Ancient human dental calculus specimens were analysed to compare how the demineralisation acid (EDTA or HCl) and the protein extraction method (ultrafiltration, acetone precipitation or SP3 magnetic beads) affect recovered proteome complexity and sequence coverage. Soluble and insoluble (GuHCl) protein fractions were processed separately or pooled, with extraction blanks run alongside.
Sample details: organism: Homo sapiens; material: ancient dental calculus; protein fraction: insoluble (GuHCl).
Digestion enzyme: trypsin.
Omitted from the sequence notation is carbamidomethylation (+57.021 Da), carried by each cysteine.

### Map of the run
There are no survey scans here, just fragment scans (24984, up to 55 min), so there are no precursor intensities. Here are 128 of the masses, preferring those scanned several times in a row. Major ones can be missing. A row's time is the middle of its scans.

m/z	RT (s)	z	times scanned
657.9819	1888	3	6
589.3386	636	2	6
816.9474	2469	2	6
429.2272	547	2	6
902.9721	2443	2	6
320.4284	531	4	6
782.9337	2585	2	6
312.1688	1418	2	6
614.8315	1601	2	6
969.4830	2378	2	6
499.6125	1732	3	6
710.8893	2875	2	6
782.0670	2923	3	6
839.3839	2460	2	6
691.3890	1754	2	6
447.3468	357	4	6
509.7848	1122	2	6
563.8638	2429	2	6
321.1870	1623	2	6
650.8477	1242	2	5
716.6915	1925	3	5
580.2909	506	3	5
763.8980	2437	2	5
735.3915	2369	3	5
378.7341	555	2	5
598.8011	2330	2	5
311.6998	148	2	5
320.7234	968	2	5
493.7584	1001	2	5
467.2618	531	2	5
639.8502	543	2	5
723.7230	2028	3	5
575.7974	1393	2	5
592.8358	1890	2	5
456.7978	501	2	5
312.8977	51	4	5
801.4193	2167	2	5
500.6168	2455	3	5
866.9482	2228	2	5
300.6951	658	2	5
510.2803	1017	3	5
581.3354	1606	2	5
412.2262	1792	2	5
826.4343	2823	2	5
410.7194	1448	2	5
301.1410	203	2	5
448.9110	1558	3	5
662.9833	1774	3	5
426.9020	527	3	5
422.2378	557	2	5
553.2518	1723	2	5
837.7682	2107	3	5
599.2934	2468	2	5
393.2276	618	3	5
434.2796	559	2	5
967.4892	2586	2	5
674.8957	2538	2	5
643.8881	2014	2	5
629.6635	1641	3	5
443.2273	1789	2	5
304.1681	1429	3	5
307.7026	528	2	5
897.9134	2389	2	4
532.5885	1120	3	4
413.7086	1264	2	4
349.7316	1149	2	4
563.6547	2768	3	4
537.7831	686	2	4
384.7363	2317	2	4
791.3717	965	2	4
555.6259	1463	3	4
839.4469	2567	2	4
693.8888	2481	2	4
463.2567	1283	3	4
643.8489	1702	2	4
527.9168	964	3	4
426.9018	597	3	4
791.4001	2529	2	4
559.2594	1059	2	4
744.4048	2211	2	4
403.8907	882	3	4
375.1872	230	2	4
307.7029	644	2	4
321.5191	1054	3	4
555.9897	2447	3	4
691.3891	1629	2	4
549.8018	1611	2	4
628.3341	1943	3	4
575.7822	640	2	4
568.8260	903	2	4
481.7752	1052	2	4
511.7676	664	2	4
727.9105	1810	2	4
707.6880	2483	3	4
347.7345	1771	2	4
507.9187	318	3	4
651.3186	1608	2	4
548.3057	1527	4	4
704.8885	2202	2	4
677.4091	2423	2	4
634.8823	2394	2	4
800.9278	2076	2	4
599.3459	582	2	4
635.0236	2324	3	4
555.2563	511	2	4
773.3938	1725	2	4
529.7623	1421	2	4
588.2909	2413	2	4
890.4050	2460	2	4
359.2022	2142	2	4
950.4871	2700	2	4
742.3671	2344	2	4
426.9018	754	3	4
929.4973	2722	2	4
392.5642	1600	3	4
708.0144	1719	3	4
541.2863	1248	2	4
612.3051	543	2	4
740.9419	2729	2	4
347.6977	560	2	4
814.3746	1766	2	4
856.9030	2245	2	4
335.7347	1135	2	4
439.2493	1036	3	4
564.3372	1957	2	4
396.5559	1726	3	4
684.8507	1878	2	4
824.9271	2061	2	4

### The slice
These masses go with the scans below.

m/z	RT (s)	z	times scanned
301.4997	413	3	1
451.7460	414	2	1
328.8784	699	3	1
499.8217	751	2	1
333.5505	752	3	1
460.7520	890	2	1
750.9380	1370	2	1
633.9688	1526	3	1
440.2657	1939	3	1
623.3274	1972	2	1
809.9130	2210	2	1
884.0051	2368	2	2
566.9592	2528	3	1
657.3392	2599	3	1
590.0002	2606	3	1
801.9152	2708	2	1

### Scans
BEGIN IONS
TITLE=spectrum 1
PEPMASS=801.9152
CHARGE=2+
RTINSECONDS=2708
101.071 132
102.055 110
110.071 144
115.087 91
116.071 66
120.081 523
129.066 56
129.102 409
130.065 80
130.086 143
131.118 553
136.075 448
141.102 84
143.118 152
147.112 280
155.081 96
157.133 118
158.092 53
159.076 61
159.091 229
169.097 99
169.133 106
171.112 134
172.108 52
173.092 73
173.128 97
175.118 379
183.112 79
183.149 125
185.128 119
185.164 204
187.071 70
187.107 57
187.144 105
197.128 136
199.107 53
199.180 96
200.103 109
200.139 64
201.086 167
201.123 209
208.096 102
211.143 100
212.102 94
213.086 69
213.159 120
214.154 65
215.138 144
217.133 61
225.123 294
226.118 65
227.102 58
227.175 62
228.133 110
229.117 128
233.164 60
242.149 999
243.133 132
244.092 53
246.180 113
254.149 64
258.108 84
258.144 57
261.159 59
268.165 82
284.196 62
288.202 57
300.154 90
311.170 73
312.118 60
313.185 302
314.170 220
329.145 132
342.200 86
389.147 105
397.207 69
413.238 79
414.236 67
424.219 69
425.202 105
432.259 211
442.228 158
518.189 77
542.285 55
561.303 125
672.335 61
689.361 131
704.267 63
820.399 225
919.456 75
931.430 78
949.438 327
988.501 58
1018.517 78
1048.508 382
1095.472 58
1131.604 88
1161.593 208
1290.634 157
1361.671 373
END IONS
Fragment matches: y1 (147.112) | y2 (246.180) | y3 (432.259) | y4 (561.303) | y5 (689.361) | y6 (820.399) | y7 (949.438) | y8 (1048.508) | y9 (1161.593) | y10 (1290.634) | y11 (1361.671) | b2 (242.149) | b3 (313.185) | b4 (442.228) | y1-H2O (129.102) | y1-NH3 (130.086) | y5-NH3 (672.335) | y7-H2O (931.430) | b2-NH3 (225.123) | b4-H2O (424.219) | b4-NH3 (425.202) | a2 (214.154) | a4 (414.236) | int(AEL) (314.170) | int(QAE) (329.145) | int(ELV) (342.200) | int(EMQ) (389.147) | int(AELV) (413.238) | int(EMQE) (518.189) | immonium Q (101.071) | immonium E (102.055) | immonium W (159.091)
Top hit: LQAELVEMQEWVK 0.99

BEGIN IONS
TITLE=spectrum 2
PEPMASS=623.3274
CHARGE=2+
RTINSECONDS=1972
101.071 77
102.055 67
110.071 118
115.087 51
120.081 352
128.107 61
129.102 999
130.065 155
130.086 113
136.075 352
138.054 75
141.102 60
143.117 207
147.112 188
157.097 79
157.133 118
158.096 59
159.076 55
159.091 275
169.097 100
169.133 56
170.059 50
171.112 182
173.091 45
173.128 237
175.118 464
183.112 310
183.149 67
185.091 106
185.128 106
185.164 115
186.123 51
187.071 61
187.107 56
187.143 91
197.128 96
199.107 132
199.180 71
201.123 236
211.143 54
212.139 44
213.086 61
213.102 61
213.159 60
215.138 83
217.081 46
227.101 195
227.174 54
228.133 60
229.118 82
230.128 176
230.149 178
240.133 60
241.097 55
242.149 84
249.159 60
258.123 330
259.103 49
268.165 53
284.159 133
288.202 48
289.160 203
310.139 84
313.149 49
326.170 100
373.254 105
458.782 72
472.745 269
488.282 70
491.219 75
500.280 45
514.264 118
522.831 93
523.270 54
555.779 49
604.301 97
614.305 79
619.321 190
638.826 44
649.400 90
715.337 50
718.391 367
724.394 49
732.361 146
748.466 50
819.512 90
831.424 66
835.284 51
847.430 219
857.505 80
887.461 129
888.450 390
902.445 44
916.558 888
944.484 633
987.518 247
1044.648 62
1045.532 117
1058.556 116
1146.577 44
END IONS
Fragment matches: y1 (175.118) | y2 (289.160) | y4 (491.219) | y5 (604.301) | y6 (732.361) | y7 (831.424) | y8 (888.450) | y9 (987.518) | y10 (1058.556) | b2 (258.123) | y6-NH3 (715.337) | a2 (230.128) | parent-NH3²⁺ (614.305) | immonium Q (101.071) | immonium W (159.091)
Top hit: WAVGVQLSDNR via the M+1 peak 0.99
Probably co-isolated: VTTPEVMDVVR, 2+, precursor 623.33. Ions: b2 (201.123) | y3 (373.254) | y4 (488.282) | y5 (619.321) | y6 (718.391) | y7 (847.430) | y8 (944.484) | y9 (1045.532) | y10 (1146.577)

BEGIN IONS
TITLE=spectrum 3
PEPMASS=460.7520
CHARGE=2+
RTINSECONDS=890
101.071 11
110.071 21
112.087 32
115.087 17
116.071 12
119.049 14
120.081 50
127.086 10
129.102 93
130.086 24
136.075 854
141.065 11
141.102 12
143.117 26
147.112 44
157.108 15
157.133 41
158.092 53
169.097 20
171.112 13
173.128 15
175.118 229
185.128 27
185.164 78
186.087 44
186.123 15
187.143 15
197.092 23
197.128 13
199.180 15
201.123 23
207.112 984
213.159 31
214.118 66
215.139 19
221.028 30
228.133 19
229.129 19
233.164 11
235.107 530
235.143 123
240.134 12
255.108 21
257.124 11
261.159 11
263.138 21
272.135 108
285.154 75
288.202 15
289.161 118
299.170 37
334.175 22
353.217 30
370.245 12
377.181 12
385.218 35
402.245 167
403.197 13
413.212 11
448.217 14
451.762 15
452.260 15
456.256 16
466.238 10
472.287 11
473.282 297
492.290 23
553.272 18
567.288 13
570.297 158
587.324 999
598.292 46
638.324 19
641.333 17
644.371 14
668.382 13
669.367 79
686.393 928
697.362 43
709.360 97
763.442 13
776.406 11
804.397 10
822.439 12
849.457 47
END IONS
Fragment matches: y1 (175.118) | y2 (289.161) | y3 (402.245) | y4 (473.282) | y5 (587.324) | y6 (686.393) | y7 (849.457) | b2 (235.107) | b3 (334.175) | b4 (448.217) | y1-H2O (157.108) | y1-NH3 (158.092) | y2-NH3 (272.135) | y3-NH3 (385.218) | y4-NH3 (456.256) | y5-NH3 (570.297) | y6-NH3 (669.367) | a2 (207.112) | int(AI-CO) (157.133) | int(AI) (185.128) | int(NA) (186.087) | int(VN-CO) (186.123) | int(VN) (214.118) | int(IN) (228.133) | int(YV-CO) (235.143) | int(YV) (263.138) | int(VNA) (285.154) | int(NAI) (299.170) | int(YVN) (377.181) | int(NAIN) (413.212) | immonium R-NH3 (112.087) | immonium Y (136.075)
Top hit: AYVNAINR 0.50; or AYVNALNR 0.50
These differ only by I and L, which have the same mass.

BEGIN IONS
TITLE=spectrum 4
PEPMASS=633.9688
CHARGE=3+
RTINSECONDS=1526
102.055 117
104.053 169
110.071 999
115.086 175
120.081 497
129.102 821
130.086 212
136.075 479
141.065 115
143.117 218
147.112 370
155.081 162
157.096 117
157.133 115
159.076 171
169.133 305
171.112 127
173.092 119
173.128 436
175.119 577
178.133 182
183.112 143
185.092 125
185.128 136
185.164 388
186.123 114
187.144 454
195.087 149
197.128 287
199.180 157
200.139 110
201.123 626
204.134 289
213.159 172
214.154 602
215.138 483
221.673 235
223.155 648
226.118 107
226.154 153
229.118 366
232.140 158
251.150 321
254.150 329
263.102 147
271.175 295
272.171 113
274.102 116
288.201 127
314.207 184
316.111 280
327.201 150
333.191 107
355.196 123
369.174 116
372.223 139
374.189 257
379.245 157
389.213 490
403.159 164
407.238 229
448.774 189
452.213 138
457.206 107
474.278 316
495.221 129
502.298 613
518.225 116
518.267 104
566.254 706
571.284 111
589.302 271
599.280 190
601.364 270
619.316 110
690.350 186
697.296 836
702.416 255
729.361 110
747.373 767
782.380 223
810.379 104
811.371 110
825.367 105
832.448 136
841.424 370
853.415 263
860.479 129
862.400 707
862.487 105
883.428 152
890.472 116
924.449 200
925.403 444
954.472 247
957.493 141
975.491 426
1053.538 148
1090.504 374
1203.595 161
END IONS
Fragment matches: y1 (175.119) | y2 (232.140) | y4 (474.278) | y5 (589.302) | y6 (690.350) | y7 (747.373) | y7²⁺ (374.189) | y8 (862.400) | y9 (975.491) | y10 (1090.504) | y11 (1203.595) | y15²⁺ (825.367) | b2 (251.150) | b4 (495.221) | b5 (566.254) | b6 (697.296) | b7 (810.379) | b8 (925.403) | y7-H2O (729.361) | a2 (223.155) | a7 (782.380) | int(DGT) (274.102) | int(DEA) (316.111) | immonium E (102.055) | immonium M (104.053) | immonium H (110.071)
Top hit: HIDEAMLDLDGTDNKGR 0.99

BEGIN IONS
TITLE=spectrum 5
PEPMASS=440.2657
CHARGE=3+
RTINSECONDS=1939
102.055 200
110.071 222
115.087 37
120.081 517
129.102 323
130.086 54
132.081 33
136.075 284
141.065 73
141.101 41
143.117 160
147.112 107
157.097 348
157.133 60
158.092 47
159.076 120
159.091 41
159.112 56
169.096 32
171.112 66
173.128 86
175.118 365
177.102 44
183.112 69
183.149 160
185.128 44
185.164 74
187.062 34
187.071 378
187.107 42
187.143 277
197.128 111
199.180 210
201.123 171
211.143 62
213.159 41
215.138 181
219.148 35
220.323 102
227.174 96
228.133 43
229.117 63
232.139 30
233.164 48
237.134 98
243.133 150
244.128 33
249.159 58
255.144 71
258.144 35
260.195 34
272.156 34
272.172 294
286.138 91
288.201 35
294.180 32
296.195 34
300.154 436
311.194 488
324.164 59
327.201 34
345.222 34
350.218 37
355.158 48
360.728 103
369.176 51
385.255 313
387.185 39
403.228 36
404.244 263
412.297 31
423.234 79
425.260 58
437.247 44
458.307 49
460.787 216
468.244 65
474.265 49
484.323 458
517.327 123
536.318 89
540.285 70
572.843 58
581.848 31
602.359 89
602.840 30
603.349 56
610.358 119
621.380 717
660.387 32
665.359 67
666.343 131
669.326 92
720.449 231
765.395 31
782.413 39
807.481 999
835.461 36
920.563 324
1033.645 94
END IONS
Fragment matches: y1 (175.118) | y2 (272.172) | y3 (385.255) | y4 (484.323) | y5 (621.380) | y5²⁺ (311.194) | y6 (720.449) | y6²⁺ (360.728) | y7 (807.481) | y7²⁺ (404.244) | y8 (920.563) | y8²⁺ (460.787) | y9 (1033.645) | y9²⁺ (517.327) | y9³⁺ (345.222) | y10²⁺ (581.848) | y11²⁺ (610.358) | b2 (157.097) | b3 (286.138) | b8 (835.461) | b11²⁺ (572.843) | y1-NH3 (158.092) | y2-NH3 (255.144) | a2 (129.102) | a3 (258.144) | int(GE-CO) (159.076) | int(SV-CO) (159.112) | int(SV-H2O) (169.096) | int(LS-CO) (173.128) | int(LS-H2O) (183.112) | int(IP-CO) (183.149) | int(VI-CO) (185.164) | int(GE) (187.071) | int(SV) (187.107) | int(LL-CO) (199.180) | int(LS) (201.123) | int(IP) (211.143) | int(VI) (213.159) | int(EL-CO) (215.138) | int(LL) (227.174) | int(VH) (237.134) | int(EL) (243.133) | int(GEL) (300.154) | int(SVH) (324.164) | int(HVI) (350.218) | int(SVHV) (423.234) | int(LSVH) (437.247) | immonium E (102.055) | immonium H (110.071)
Top hit: VGELLSVHVIPR 0.99

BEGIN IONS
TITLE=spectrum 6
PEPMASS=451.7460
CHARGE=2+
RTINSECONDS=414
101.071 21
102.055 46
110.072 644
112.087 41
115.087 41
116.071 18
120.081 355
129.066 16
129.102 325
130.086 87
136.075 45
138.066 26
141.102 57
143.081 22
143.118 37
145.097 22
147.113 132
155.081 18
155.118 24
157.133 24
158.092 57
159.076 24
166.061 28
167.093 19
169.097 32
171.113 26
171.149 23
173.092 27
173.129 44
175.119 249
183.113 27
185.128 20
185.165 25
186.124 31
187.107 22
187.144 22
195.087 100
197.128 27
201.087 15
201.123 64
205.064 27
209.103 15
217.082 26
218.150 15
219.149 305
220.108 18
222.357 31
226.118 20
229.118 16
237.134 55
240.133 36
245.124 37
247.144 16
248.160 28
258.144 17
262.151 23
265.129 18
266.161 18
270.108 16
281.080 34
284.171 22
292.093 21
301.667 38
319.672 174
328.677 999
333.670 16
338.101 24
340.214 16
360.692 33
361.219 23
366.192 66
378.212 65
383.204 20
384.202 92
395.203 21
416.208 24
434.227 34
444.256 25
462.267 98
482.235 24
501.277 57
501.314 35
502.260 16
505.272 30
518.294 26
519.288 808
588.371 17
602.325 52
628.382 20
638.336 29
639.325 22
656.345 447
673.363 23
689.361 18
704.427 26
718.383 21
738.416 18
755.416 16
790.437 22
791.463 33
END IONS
Fragment matches: y1 (175.119) | y2 (262.151) | y3 (361.219) | y4 (462.267) | y5 (519.288) | y6 (656.345) | y6²⁺ (328.677) | y7 (755.416) | y7²⁺ (378.212) | b2 (247.144) | b3 (384.202) | y1-NH3 (158.092) | y2-NH3 (245.124) | y4-H2O (444.256) | y5-H2O (501.277) | y5-NH3 (502.260) | y6-H2O (638.336) | y6-NH3 (639.325) | y6-H2O²⁺ (319.672) | b3-H2O (366.192) | a2 (219.149) | int(GT) (159.076) | int(HG-CO) (167.093) | int(VS-H2O) (169.097) | int(TV-CO) (173.129) | int(TV-H2O) (183.113) | int(VS) (187.107) | int(HG) (195.087) | int(TV) (201.123) | int(VH) (237.134) | int(GTV-H2O) (240.133) | int(GTV) (258.144) | int(VHGT) (395.203) | immonium H (110.072) | immonium R-NH3 (112.087) | immonium F (120.081)
Top hit: FVHGTVSR 0.99

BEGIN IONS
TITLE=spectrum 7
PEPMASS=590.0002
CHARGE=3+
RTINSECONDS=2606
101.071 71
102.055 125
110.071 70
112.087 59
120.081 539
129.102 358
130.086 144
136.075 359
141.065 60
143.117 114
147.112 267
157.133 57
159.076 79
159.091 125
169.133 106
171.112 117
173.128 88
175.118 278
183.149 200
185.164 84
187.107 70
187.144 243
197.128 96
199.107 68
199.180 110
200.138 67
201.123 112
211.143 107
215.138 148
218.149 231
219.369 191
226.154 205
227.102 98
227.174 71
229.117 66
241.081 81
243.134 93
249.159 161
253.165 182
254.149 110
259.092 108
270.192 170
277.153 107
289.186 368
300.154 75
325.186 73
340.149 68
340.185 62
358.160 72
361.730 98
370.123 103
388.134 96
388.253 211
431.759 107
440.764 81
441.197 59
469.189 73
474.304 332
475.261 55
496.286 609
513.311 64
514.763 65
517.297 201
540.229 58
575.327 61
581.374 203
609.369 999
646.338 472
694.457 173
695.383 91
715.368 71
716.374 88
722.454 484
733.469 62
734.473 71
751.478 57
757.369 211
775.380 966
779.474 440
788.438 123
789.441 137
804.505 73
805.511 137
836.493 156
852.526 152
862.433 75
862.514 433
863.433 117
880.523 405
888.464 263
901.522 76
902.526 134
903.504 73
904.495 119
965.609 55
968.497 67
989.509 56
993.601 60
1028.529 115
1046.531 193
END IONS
Fragment matches: y1 (147.112) | y2 (218.149) | y3 (289.186) | y4 (388.253) | y5 (517.297) | y6 (646.338) | y7 (775.380) | y8 (888.464) | y9 (989.509) | y10 (1046.531) | b2 (270.192) | b4 (496.286) | b5 (609.369) | b6 (722.454) | b6²⁺ (361.730) | b7 (779.474) | b8 (880.523) | b8²⁺ (440.764) | b9 (993.601) | y1-H2O (129.102) | y1-NH3 (130.086) | y2-H2O (200.138) | y2-NH3 (201.123) | y7-H2O (757.369) | y10-H2O (1028.529) | y10-H2O²⁺ (514.763) | b2-NH3 (253.165) | b3-H2O²⁺ (175.118) | b8-H2O (862.514) | b8-H2O²⁺ (431.759) | a5 (581.374) | a6 (694.457) | a7 (751.478) | a8 (852.526) | a9 (965.609) | int(GT-H2O) (141.065) | int(LG-CO) (143.117) | int(GT) (159.076) | int(LG) (171.112) | int(TI-CO) (187.144) | int(TI-H2O) (197.128) | int(PE-CO) (199.107) | int(IL-CO) (199.180) | int(TI) (215.138) | int(PE) (227.102) | int(IL) (227.174) | int(EV) (229.117) | int(Q(+0.98)E-H2O) (241.081) | int(EI) (243.134) | int(Q(+0.98)E) (259.092) | int(EVA) (300.154) | int(EEV-H2O) (340.149) | int(PEI) (340.185) | int(EEV) (358.160) | int(Q(+0.98)EE-H2O) (370.123) | int(Q(+0.98)EE) (388.134) | immonium E (102.055) | immonium R-NH3 (112.087)
Top hit: LRPEILGTIQ(+0.98)EEVAAK 0.99

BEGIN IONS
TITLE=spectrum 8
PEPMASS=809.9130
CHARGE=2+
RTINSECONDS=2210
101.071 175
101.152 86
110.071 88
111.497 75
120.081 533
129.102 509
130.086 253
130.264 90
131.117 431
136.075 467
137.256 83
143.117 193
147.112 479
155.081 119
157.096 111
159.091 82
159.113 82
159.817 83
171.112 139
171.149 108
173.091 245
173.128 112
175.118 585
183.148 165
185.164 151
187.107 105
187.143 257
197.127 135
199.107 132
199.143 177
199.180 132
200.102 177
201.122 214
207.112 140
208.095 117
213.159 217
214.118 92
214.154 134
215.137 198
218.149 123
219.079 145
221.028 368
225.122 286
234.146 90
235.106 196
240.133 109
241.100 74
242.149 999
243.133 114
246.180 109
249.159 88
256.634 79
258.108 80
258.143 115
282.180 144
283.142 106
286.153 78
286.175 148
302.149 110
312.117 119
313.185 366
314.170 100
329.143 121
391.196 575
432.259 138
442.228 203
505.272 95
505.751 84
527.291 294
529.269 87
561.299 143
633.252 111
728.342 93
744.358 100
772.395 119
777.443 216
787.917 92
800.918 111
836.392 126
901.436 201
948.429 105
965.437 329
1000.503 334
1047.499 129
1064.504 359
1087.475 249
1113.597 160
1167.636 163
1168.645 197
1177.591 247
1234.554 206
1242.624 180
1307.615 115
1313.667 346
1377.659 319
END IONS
Compared with scan 1, this peptide measures about 16.00 Da heavier. Shared peaks include that scan's b2, b3, b4, y1, y2, y3 and y4. Moved by the same mass: that scan's y6 to 836.392, y7 to 965.437, y8 to 1064.504, y9 to 1177.591, y11 to 1377.659.
Fragment matches: y1 (147.112) | y2 (246.180) | y3 (432.259) | y4 (561.299) | y6 (836.392) | y7 (965.437) | y8 (1064.504) | y9 (1177.591) | y11 (1377.659) | b2 (242.149) | b3 (313.185) | b4 (442.228) | y1-H2O (129.102) | y1-NH3 (130.086) | y6-CH4SO (772.395) | y7-CH4SO (901.436) | y8-CH4SO (1000.503) | y9-CH4SO (1113.597) | y10-CH4SO (1242.624) | y11-CH4SO (1313.667) | y12-H2O²⁺ (744.358) | b2-NH3 (225.122) | a2 (214.154) | int(AEL) (314.170) | int(QAE) (329.143) | immonium Q (101.071) | immonium W (159.091)
Top hit: LQAELVEM(+15.99)QEWVK 0.99

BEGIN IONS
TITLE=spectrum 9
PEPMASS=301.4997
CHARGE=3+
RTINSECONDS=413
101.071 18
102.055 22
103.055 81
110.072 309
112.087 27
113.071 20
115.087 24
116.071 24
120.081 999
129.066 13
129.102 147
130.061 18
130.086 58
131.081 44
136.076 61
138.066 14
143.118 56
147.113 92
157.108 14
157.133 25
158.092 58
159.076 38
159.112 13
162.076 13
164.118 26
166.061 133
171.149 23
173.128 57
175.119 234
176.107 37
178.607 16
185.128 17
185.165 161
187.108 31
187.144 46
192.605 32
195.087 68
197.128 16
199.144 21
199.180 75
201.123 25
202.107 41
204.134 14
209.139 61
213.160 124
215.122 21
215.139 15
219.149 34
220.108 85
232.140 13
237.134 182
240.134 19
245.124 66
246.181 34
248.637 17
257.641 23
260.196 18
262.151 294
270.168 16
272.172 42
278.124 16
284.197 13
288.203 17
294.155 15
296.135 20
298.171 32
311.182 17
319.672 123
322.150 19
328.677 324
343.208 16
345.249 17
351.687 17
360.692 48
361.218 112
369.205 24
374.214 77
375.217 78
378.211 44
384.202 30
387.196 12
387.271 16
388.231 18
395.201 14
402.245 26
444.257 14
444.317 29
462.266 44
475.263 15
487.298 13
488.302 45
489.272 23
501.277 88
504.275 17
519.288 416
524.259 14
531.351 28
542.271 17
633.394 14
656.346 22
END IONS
Same neutral mass as scan 6, at another charge and at about the same time. Recurring here: that scan's y1, y2, y3, y4, y5, y6, y6²⁺ and y7²⁺.
Fragment matches: y1 (175.119) | y2 (262.151) | y3 (361.218) | y4 (462.266) | y5 (519.288) | y6 (656.346) | y6²⁺ (328.677) | y7²⁺ (378.211) | b3 (384.202) | b3²⁺ (192.605) | b5 (542.271) | y1-H2O (157.108) | y1-NH3 (158.092) | y2-NH3 (245.124) | y3-H2O (343.208) | y4-H2O (444.257) | y5-H2O (501.277) | y6-H2O²⁺ (319.672) | y7-H2O²⁺ (369.205) | b5-H2O (524.259) | a2 (219.149) | int(GT-CO) (131.081) | int(GT) (159.076) | int(VS-CO) (159.112) | int(TV-CO) (173.128) | int(VS) (187.108) | int(HG) (195.087) | int(TV) (201.123) | int(VH-CO) (209.139) | int(VH) (237.134) | int(HGT-H2O) (278.124) | int(VHG) (294.155) | int(HGT) (296.135) | int(VHGT) (395.201) | immonium H (110.072) | immonium R-NH3 (112.087) | immonium F (120.081)
Top hit: FVHGTVSR 0.99

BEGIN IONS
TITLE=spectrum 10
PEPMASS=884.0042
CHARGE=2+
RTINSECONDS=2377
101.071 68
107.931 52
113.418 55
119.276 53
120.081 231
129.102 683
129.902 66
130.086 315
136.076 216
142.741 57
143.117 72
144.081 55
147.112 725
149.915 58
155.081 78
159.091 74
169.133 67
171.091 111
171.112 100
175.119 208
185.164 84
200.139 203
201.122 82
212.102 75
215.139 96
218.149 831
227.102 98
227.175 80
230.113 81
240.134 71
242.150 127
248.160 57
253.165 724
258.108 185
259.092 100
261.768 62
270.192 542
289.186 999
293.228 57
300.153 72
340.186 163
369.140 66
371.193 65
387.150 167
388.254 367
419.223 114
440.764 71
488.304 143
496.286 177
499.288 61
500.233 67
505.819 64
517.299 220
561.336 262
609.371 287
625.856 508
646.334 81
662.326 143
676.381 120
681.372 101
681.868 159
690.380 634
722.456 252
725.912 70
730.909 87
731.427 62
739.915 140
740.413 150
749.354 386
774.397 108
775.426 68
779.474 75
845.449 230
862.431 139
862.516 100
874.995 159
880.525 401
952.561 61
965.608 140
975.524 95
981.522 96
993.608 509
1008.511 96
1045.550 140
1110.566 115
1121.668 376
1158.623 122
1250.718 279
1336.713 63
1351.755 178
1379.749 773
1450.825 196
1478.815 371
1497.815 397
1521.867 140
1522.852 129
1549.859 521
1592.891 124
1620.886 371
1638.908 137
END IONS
Compared with scan 7, this peptide measures about 0.98 Da lighter. Shared peaks include that scan's b8²⁺, b9, y1, y2, y3, y4, y5 and y6. Moved by the same mass: that scan's y7 to 774.397, y10 to 1045.550.
Fragment matches: y1 (147.112) | y2 (218.149) | y3 (289.186) | y4 (388.254) | y5 (517.299) | y6 (646.334) | y7 (774.397) | y10 (1045.550) | y11 (1158.623) | y14 (1497.815) | b2 (270.192) | b4 (496.286) | b5 (609.371) | b6 (722.456) | b7 (779.474) | b8 (880.525) | b8²⁺ (440.764) | b9 (993.608) | b10 (1121.668) | b10²⁺ (561.336) | b11 (1250.718) | b11²⁺ (625.856) | b12 (1379.749) | b12²⁺ (690.380) | b13 (1478.815) | b13²⁺ (739.915) | b14 (1549.859) | b14²⁺ (775.426) | b15 (1620.886) | y1-H2O (129.102) | y1-NH3 (130.086) | y2-H2O (200.139) | y2-NH3 (201.122) | y5-H2O (499.288) | y14-H2O²⁺ (740.413) | b2-NH3 (253.165) | b8-H2O (862.516) | b9-H2O²⁺ (488.304) | b12-H2O²⁺ (681.372) | b12-NH3²⁺ (681.868) | b13-H2O²⁺ (730.909) | a9 (965.608) | a12 (1351.755) | a13 (1450.825) | a14 (1521.867) | a15 (1592.891) | parent-H2O²⁺ (874.995) | int(LG-CO) (143.117) | int(LG) (171.112) | int(TI) (215.139) | int(PE) (227.102) | int(IL) (227.175) | int(QE-CO) (230.113) | int(IQ) (242.150) | int(QE) (258.108) | int(EE) (259.092) | int(EVA) (300.153) | int(PEI) (340.186) | int(QEE-H2O) (369.140) | int(IQE) (371.193) | int(QEE) (387.150) | int(IQEE) (500.233) | immonium Q (101.071)
Top hit: LRPEILGTIQEEVAAK 0.99

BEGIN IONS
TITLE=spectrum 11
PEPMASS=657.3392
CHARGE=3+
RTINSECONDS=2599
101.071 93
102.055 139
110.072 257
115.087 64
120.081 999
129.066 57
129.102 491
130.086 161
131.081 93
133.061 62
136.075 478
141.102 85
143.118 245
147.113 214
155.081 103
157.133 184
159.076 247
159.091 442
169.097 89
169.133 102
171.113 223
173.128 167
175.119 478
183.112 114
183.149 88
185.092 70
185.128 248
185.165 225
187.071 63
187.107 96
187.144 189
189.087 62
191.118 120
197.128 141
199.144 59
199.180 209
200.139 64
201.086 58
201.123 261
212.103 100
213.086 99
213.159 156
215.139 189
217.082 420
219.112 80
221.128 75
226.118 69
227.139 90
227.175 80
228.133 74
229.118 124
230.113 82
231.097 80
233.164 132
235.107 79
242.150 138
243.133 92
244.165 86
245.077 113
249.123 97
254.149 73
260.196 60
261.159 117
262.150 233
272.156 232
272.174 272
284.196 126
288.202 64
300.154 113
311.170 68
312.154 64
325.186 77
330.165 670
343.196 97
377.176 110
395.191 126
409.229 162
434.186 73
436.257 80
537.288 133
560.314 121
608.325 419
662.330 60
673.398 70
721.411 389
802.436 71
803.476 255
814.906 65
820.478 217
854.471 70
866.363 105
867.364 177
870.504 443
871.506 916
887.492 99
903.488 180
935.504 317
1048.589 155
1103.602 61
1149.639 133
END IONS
Fragment matches: y1 (175.119) | y2 (272.174) | y3 (409.229) | y4 (537.288) | y5 (608.325) | y6 (721.411) | y7 (820.478) | y8 (935.504) | y9 (1048.589) | y10 (1149.639) | b2 (159.076) | b4 (343.196) | b3-H2O (254.149) | b4-H2O (325.186) | a2 (131.081) | a3 (244.165) | int(GLA) (242.150) | int(VLA) (284.196) | int(TLD-H2O) (312.154) | int(TLD) (330.165) | immonium Q (101.071) | immonium E (102.055) | immonium H (110.072) | immonium F (120.081)
Top hit: TGLAFSDETLDVLAQHPR 0.99

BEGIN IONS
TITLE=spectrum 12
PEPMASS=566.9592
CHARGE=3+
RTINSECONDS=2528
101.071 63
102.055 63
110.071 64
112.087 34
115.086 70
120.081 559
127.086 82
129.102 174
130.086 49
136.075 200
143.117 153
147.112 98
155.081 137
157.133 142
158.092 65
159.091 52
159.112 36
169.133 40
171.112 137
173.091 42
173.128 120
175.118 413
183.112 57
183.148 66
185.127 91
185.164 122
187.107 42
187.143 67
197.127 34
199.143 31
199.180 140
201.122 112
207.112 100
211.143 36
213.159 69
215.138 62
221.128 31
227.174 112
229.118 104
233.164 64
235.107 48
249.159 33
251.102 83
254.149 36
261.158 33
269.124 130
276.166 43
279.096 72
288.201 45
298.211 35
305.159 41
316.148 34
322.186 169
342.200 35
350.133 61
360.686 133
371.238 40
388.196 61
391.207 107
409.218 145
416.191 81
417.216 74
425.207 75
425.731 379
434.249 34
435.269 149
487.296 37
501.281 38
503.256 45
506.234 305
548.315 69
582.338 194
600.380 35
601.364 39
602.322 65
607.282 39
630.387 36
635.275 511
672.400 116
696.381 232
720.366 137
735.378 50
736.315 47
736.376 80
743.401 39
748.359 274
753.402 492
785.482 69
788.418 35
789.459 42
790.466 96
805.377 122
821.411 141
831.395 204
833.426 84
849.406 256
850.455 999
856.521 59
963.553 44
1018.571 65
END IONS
Fragment matches: y1 (175.118) | y2 (322.186) | y3 (435.269) | y4 (582.338) | y5 (696.381) | y6 (753.402) | y7 (850.455) | y7²⁺ (425.731) | b2 (235.107) | b3 (391.207) | b4 (506.234) | b5 (635.275) | b6 (748.359) | b7 (849.406) | b7²⁺ (425.207) | y1-NH3 (158.092) | y2-NH3 (305.159) | y6-NH3 (736.376) | y7-NH3 (833.426) | y7-NH3²⁺ (417.216) | b7-H2O (831.395) | a2 (207.112) | a5 (607.282) | a6 (720.366) | a7 (821.411) | int(PG-CO) (127.086) | int(PG) (155.081) | int(IT-CO) (187.143) | int(IT-H2O) (197.127) | int(IT) (215.138) | int(FI-CO) (233.164) | int(FI) (261.158) | int(PGN) (269.124) | int(PGNF) (416.191) | immonium E (102.055) | immonium R-NH3 (112.087) | immonium F (120.081)
Top hit: SFRN(+0.98)EITPGNFIFR 0.99

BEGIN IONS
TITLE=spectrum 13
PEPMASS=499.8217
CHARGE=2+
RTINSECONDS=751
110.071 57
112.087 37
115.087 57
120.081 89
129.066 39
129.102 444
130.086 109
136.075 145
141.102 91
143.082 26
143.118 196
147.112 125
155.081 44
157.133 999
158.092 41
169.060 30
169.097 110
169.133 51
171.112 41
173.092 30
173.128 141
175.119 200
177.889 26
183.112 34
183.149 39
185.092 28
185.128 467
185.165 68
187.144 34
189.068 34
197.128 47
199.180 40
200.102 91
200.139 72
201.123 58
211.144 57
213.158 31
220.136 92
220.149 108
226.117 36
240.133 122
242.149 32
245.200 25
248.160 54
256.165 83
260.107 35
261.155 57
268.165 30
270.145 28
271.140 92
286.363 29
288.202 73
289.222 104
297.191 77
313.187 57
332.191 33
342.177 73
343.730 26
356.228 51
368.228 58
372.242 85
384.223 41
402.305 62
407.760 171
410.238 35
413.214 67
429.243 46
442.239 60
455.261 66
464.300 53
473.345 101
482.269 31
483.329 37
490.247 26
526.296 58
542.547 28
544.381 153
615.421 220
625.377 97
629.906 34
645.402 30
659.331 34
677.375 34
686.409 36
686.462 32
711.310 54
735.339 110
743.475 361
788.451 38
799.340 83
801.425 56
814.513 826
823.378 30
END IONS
Fragment matches: y1 (147.112) | y2 (289.222) | y3 (402.305) | y4 (473.345) | y5 (544.381) | y6 (615.421) | y7 (686.462) | y7²⁺ (343.730) | y8 (743.475) | y8²⁺ (372.242) | y9 (814.513) | y9²⁺ (407.760) | y10²⁺ (464.300) | b2 (185.128) | b3 (256.165) | b4 (313.187) | b5 (384.223) | b6 (455.261) | b7 (526.296) | y1-H2O (129.102) | y1-NH3 (130.086) | a2 (157.133) | a5 (356.228) | int(AA-CO) (115.087) | int(AG) (129.066) | int(AA) (143.082) | int(AGA) (200.102) | int(IAG) (242.149) | int(AGAA) (271.140)
Top hit: AIAGAAAALK(+14.02)K 0.90

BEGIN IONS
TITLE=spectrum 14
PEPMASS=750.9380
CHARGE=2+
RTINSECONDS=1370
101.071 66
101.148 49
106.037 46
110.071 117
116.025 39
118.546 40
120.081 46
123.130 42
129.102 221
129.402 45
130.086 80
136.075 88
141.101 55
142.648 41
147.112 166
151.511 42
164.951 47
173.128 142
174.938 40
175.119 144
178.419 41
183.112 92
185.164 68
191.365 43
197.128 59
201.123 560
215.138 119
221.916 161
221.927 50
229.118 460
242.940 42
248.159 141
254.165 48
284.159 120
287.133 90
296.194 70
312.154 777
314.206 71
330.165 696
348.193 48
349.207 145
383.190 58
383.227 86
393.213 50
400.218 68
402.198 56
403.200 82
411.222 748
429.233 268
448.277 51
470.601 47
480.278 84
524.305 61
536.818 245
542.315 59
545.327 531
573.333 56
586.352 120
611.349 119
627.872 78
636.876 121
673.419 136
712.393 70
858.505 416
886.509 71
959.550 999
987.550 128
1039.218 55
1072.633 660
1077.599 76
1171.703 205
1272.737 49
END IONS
Fragment matches: y1 (147.112) | y2 (248.159) | y3 (349.207) | y4 (448.277) | y5 (545.327) | y6 (673.419) | y8 (858.505) | y9 (959.550) | y9²⁺ (480.278) | y10 (1072.633) | y10²⁺ (536.818) | y11 (1171.703) | y11²⁺ (586.352) | y12 (1272.737) | y12²⁺ (636.876) | b2 (229.118) | b3 (330.165) | b4 (429.233) | b5 (542.315) | y1-H2O (129.102) | y1-NH3 (130.086) | y12-H2O²⁺ (627.872) | b3-H2O (312.154) | b4-H2O (411.222) | b5-H2O (524.305) | a2 (201.123) | int(PV) (197.128) | int(LT) (215.138) | int(TGQ) (287.133) | int(LTV-H2O) (296.194) | int(LTV) (314.206) | int(ITGQ) (400.218) | immonium Q (101.071)
Top hit: DLTVITGQKPVTTK 0.99

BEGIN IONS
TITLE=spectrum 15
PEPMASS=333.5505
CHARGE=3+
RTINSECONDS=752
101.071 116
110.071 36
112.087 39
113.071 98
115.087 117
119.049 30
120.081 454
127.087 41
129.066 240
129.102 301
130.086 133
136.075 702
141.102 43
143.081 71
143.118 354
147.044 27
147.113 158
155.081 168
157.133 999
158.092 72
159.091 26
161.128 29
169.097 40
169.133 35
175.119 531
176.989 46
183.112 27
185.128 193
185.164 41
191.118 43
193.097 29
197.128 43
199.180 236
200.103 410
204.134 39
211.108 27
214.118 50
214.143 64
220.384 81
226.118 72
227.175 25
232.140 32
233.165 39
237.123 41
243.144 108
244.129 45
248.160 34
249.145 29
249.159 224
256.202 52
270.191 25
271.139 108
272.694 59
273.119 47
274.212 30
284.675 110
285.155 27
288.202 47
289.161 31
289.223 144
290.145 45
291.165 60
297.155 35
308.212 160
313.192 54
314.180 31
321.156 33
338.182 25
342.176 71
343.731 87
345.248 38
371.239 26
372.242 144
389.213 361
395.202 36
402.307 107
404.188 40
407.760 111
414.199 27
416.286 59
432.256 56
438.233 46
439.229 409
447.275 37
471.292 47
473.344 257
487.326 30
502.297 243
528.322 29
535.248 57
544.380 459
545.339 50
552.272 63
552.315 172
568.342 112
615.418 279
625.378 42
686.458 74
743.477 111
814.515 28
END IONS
The same neutral mass as scan 13, in a different charge state and at about the same time. The peaks in common include that scan's y5, y6, y7, y7²⁺, y8, y8²⁺, y9 and y9²⁺.
Fragment matches: y1 (147.113) | y2 (289.223) | y3 (402.307) | y4 (473.344) | y5 (544.380) | y5²⁺ (272.694) | y6 (615.418) | y6²⁺ (308.212) | y7 (686.458) | y7²⁺ (343.731) | y8 (743.477) | y8²⁺ (372.242) | y9 (814.515) | y9²⁺ (407.760) | b2 (185.128) | y1-H2O (129.102) | y1-NH3 (130.086) | a2 (157.133) | int(AGA) (200.103) | int(AAA) (214.118) | int(AGAA) (271.139) | int(AAAA) (285.155)
Top hit: AIAGAAAALK(+14.02)K 0.90

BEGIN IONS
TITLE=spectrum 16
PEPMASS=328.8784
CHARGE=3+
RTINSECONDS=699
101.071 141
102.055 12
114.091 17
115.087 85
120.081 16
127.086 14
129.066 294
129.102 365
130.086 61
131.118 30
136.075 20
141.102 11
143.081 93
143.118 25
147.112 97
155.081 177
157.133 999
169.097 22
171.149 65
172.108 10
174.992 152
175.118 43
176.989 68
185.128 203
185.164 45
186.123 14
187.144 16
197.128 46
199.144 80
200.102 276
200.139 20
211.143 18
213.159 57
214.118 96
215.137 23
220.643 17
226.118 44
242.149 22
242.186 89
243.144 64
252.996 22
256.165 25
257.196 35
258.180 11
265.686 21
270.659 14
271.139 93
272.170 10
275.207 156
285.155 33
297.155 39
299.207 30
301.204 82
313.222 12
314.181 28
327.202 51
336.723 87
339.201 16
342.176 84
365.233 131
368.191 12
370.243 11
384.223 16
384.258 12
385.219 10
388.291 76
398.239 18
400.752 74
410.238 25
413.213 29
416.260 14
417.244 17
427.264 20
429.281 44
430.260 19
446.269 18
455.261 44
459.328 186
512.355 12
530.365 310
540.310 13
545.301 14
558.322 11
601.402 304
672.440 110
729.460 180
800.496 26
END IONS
Relative to scan 13, the neutral mass is about 14.02 Da lighter. Shared peaks include that scan's b2, b3, b5, b6 and y1. Shifted by that mass: scan 13's y2 to 275.207, y3 to 388.291, y4 to 459.328, y5 to 530.365, y6 to 601.402.
Fragment matches: y1 (147.112) | y2 (275.207) | y3 (388.291) | y4 (459.328) | y5 (530.365) | y5²⁺ (265.686) | y6 (601.402) | y6²⁺ (301.204) | y7 (672.440) | y7²⁺ (336.723) | y8 (729.460) | y8²⁺ (365.233) | y9 (800.496) | y9²⁺ (400.752) | b2 (185.128) | b3 (256.165) | b5 (384.223) | b6 (455.261) | y1-H2O (129.102) | y1-NH3 (130.086) | y2-H2O (257.196) | y2-NH3 (258.180) | a2 (157.133) | a6 (427.264) | int(AG-CO) (101.071) | int(AA-CO) (115.087) | int(AG) (129.066) | int(AA) (143.081) | int(AGA) (200.102) | int(AAA) (214.118) | int(IAG) (242.149) | int(LK) (242.186) | int(AGAA) (271.139) | int(AAAA) (285.155) | int(ALK) (313.222) | int(AAAL) (327.202) | int(AALK) (384.258)
Top hit: AIAGAAAALKK 0.99

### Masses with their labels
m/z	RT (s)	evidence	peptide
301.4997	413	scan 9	FVHGTVSR
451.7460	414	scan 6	FVHGTVSR
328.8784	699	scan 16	AIAGAAAALKK
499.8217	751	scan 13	AIAGAAAALK(+14.02)K
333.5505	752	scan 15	AIAGAAAALK(+14.02)K
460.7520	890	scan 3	AYVNAINR (I or L uncertain)
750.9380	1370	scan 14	DLTVITGQKPVTTK
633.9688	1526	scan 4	HIDEAMLDLDGTDNKGR
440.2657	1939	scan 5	VGELLSVHVIPR
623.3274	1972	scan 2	WAVGVQLSDNR via the M+1 peak
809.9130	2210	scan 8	LQAELVEM(+15.99)QEWVK
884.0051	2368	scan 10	LRPEILGTIQEEVAAK
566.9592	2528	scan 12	SFRN(+0.98)EITPGNFIFR
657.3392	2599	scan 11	TGLAFSDETLDVLAQHPR
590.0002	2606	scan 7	LRPEILGTIQ(+0.98)EEVAAK
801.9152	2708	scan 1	LQAELVEMQEWVK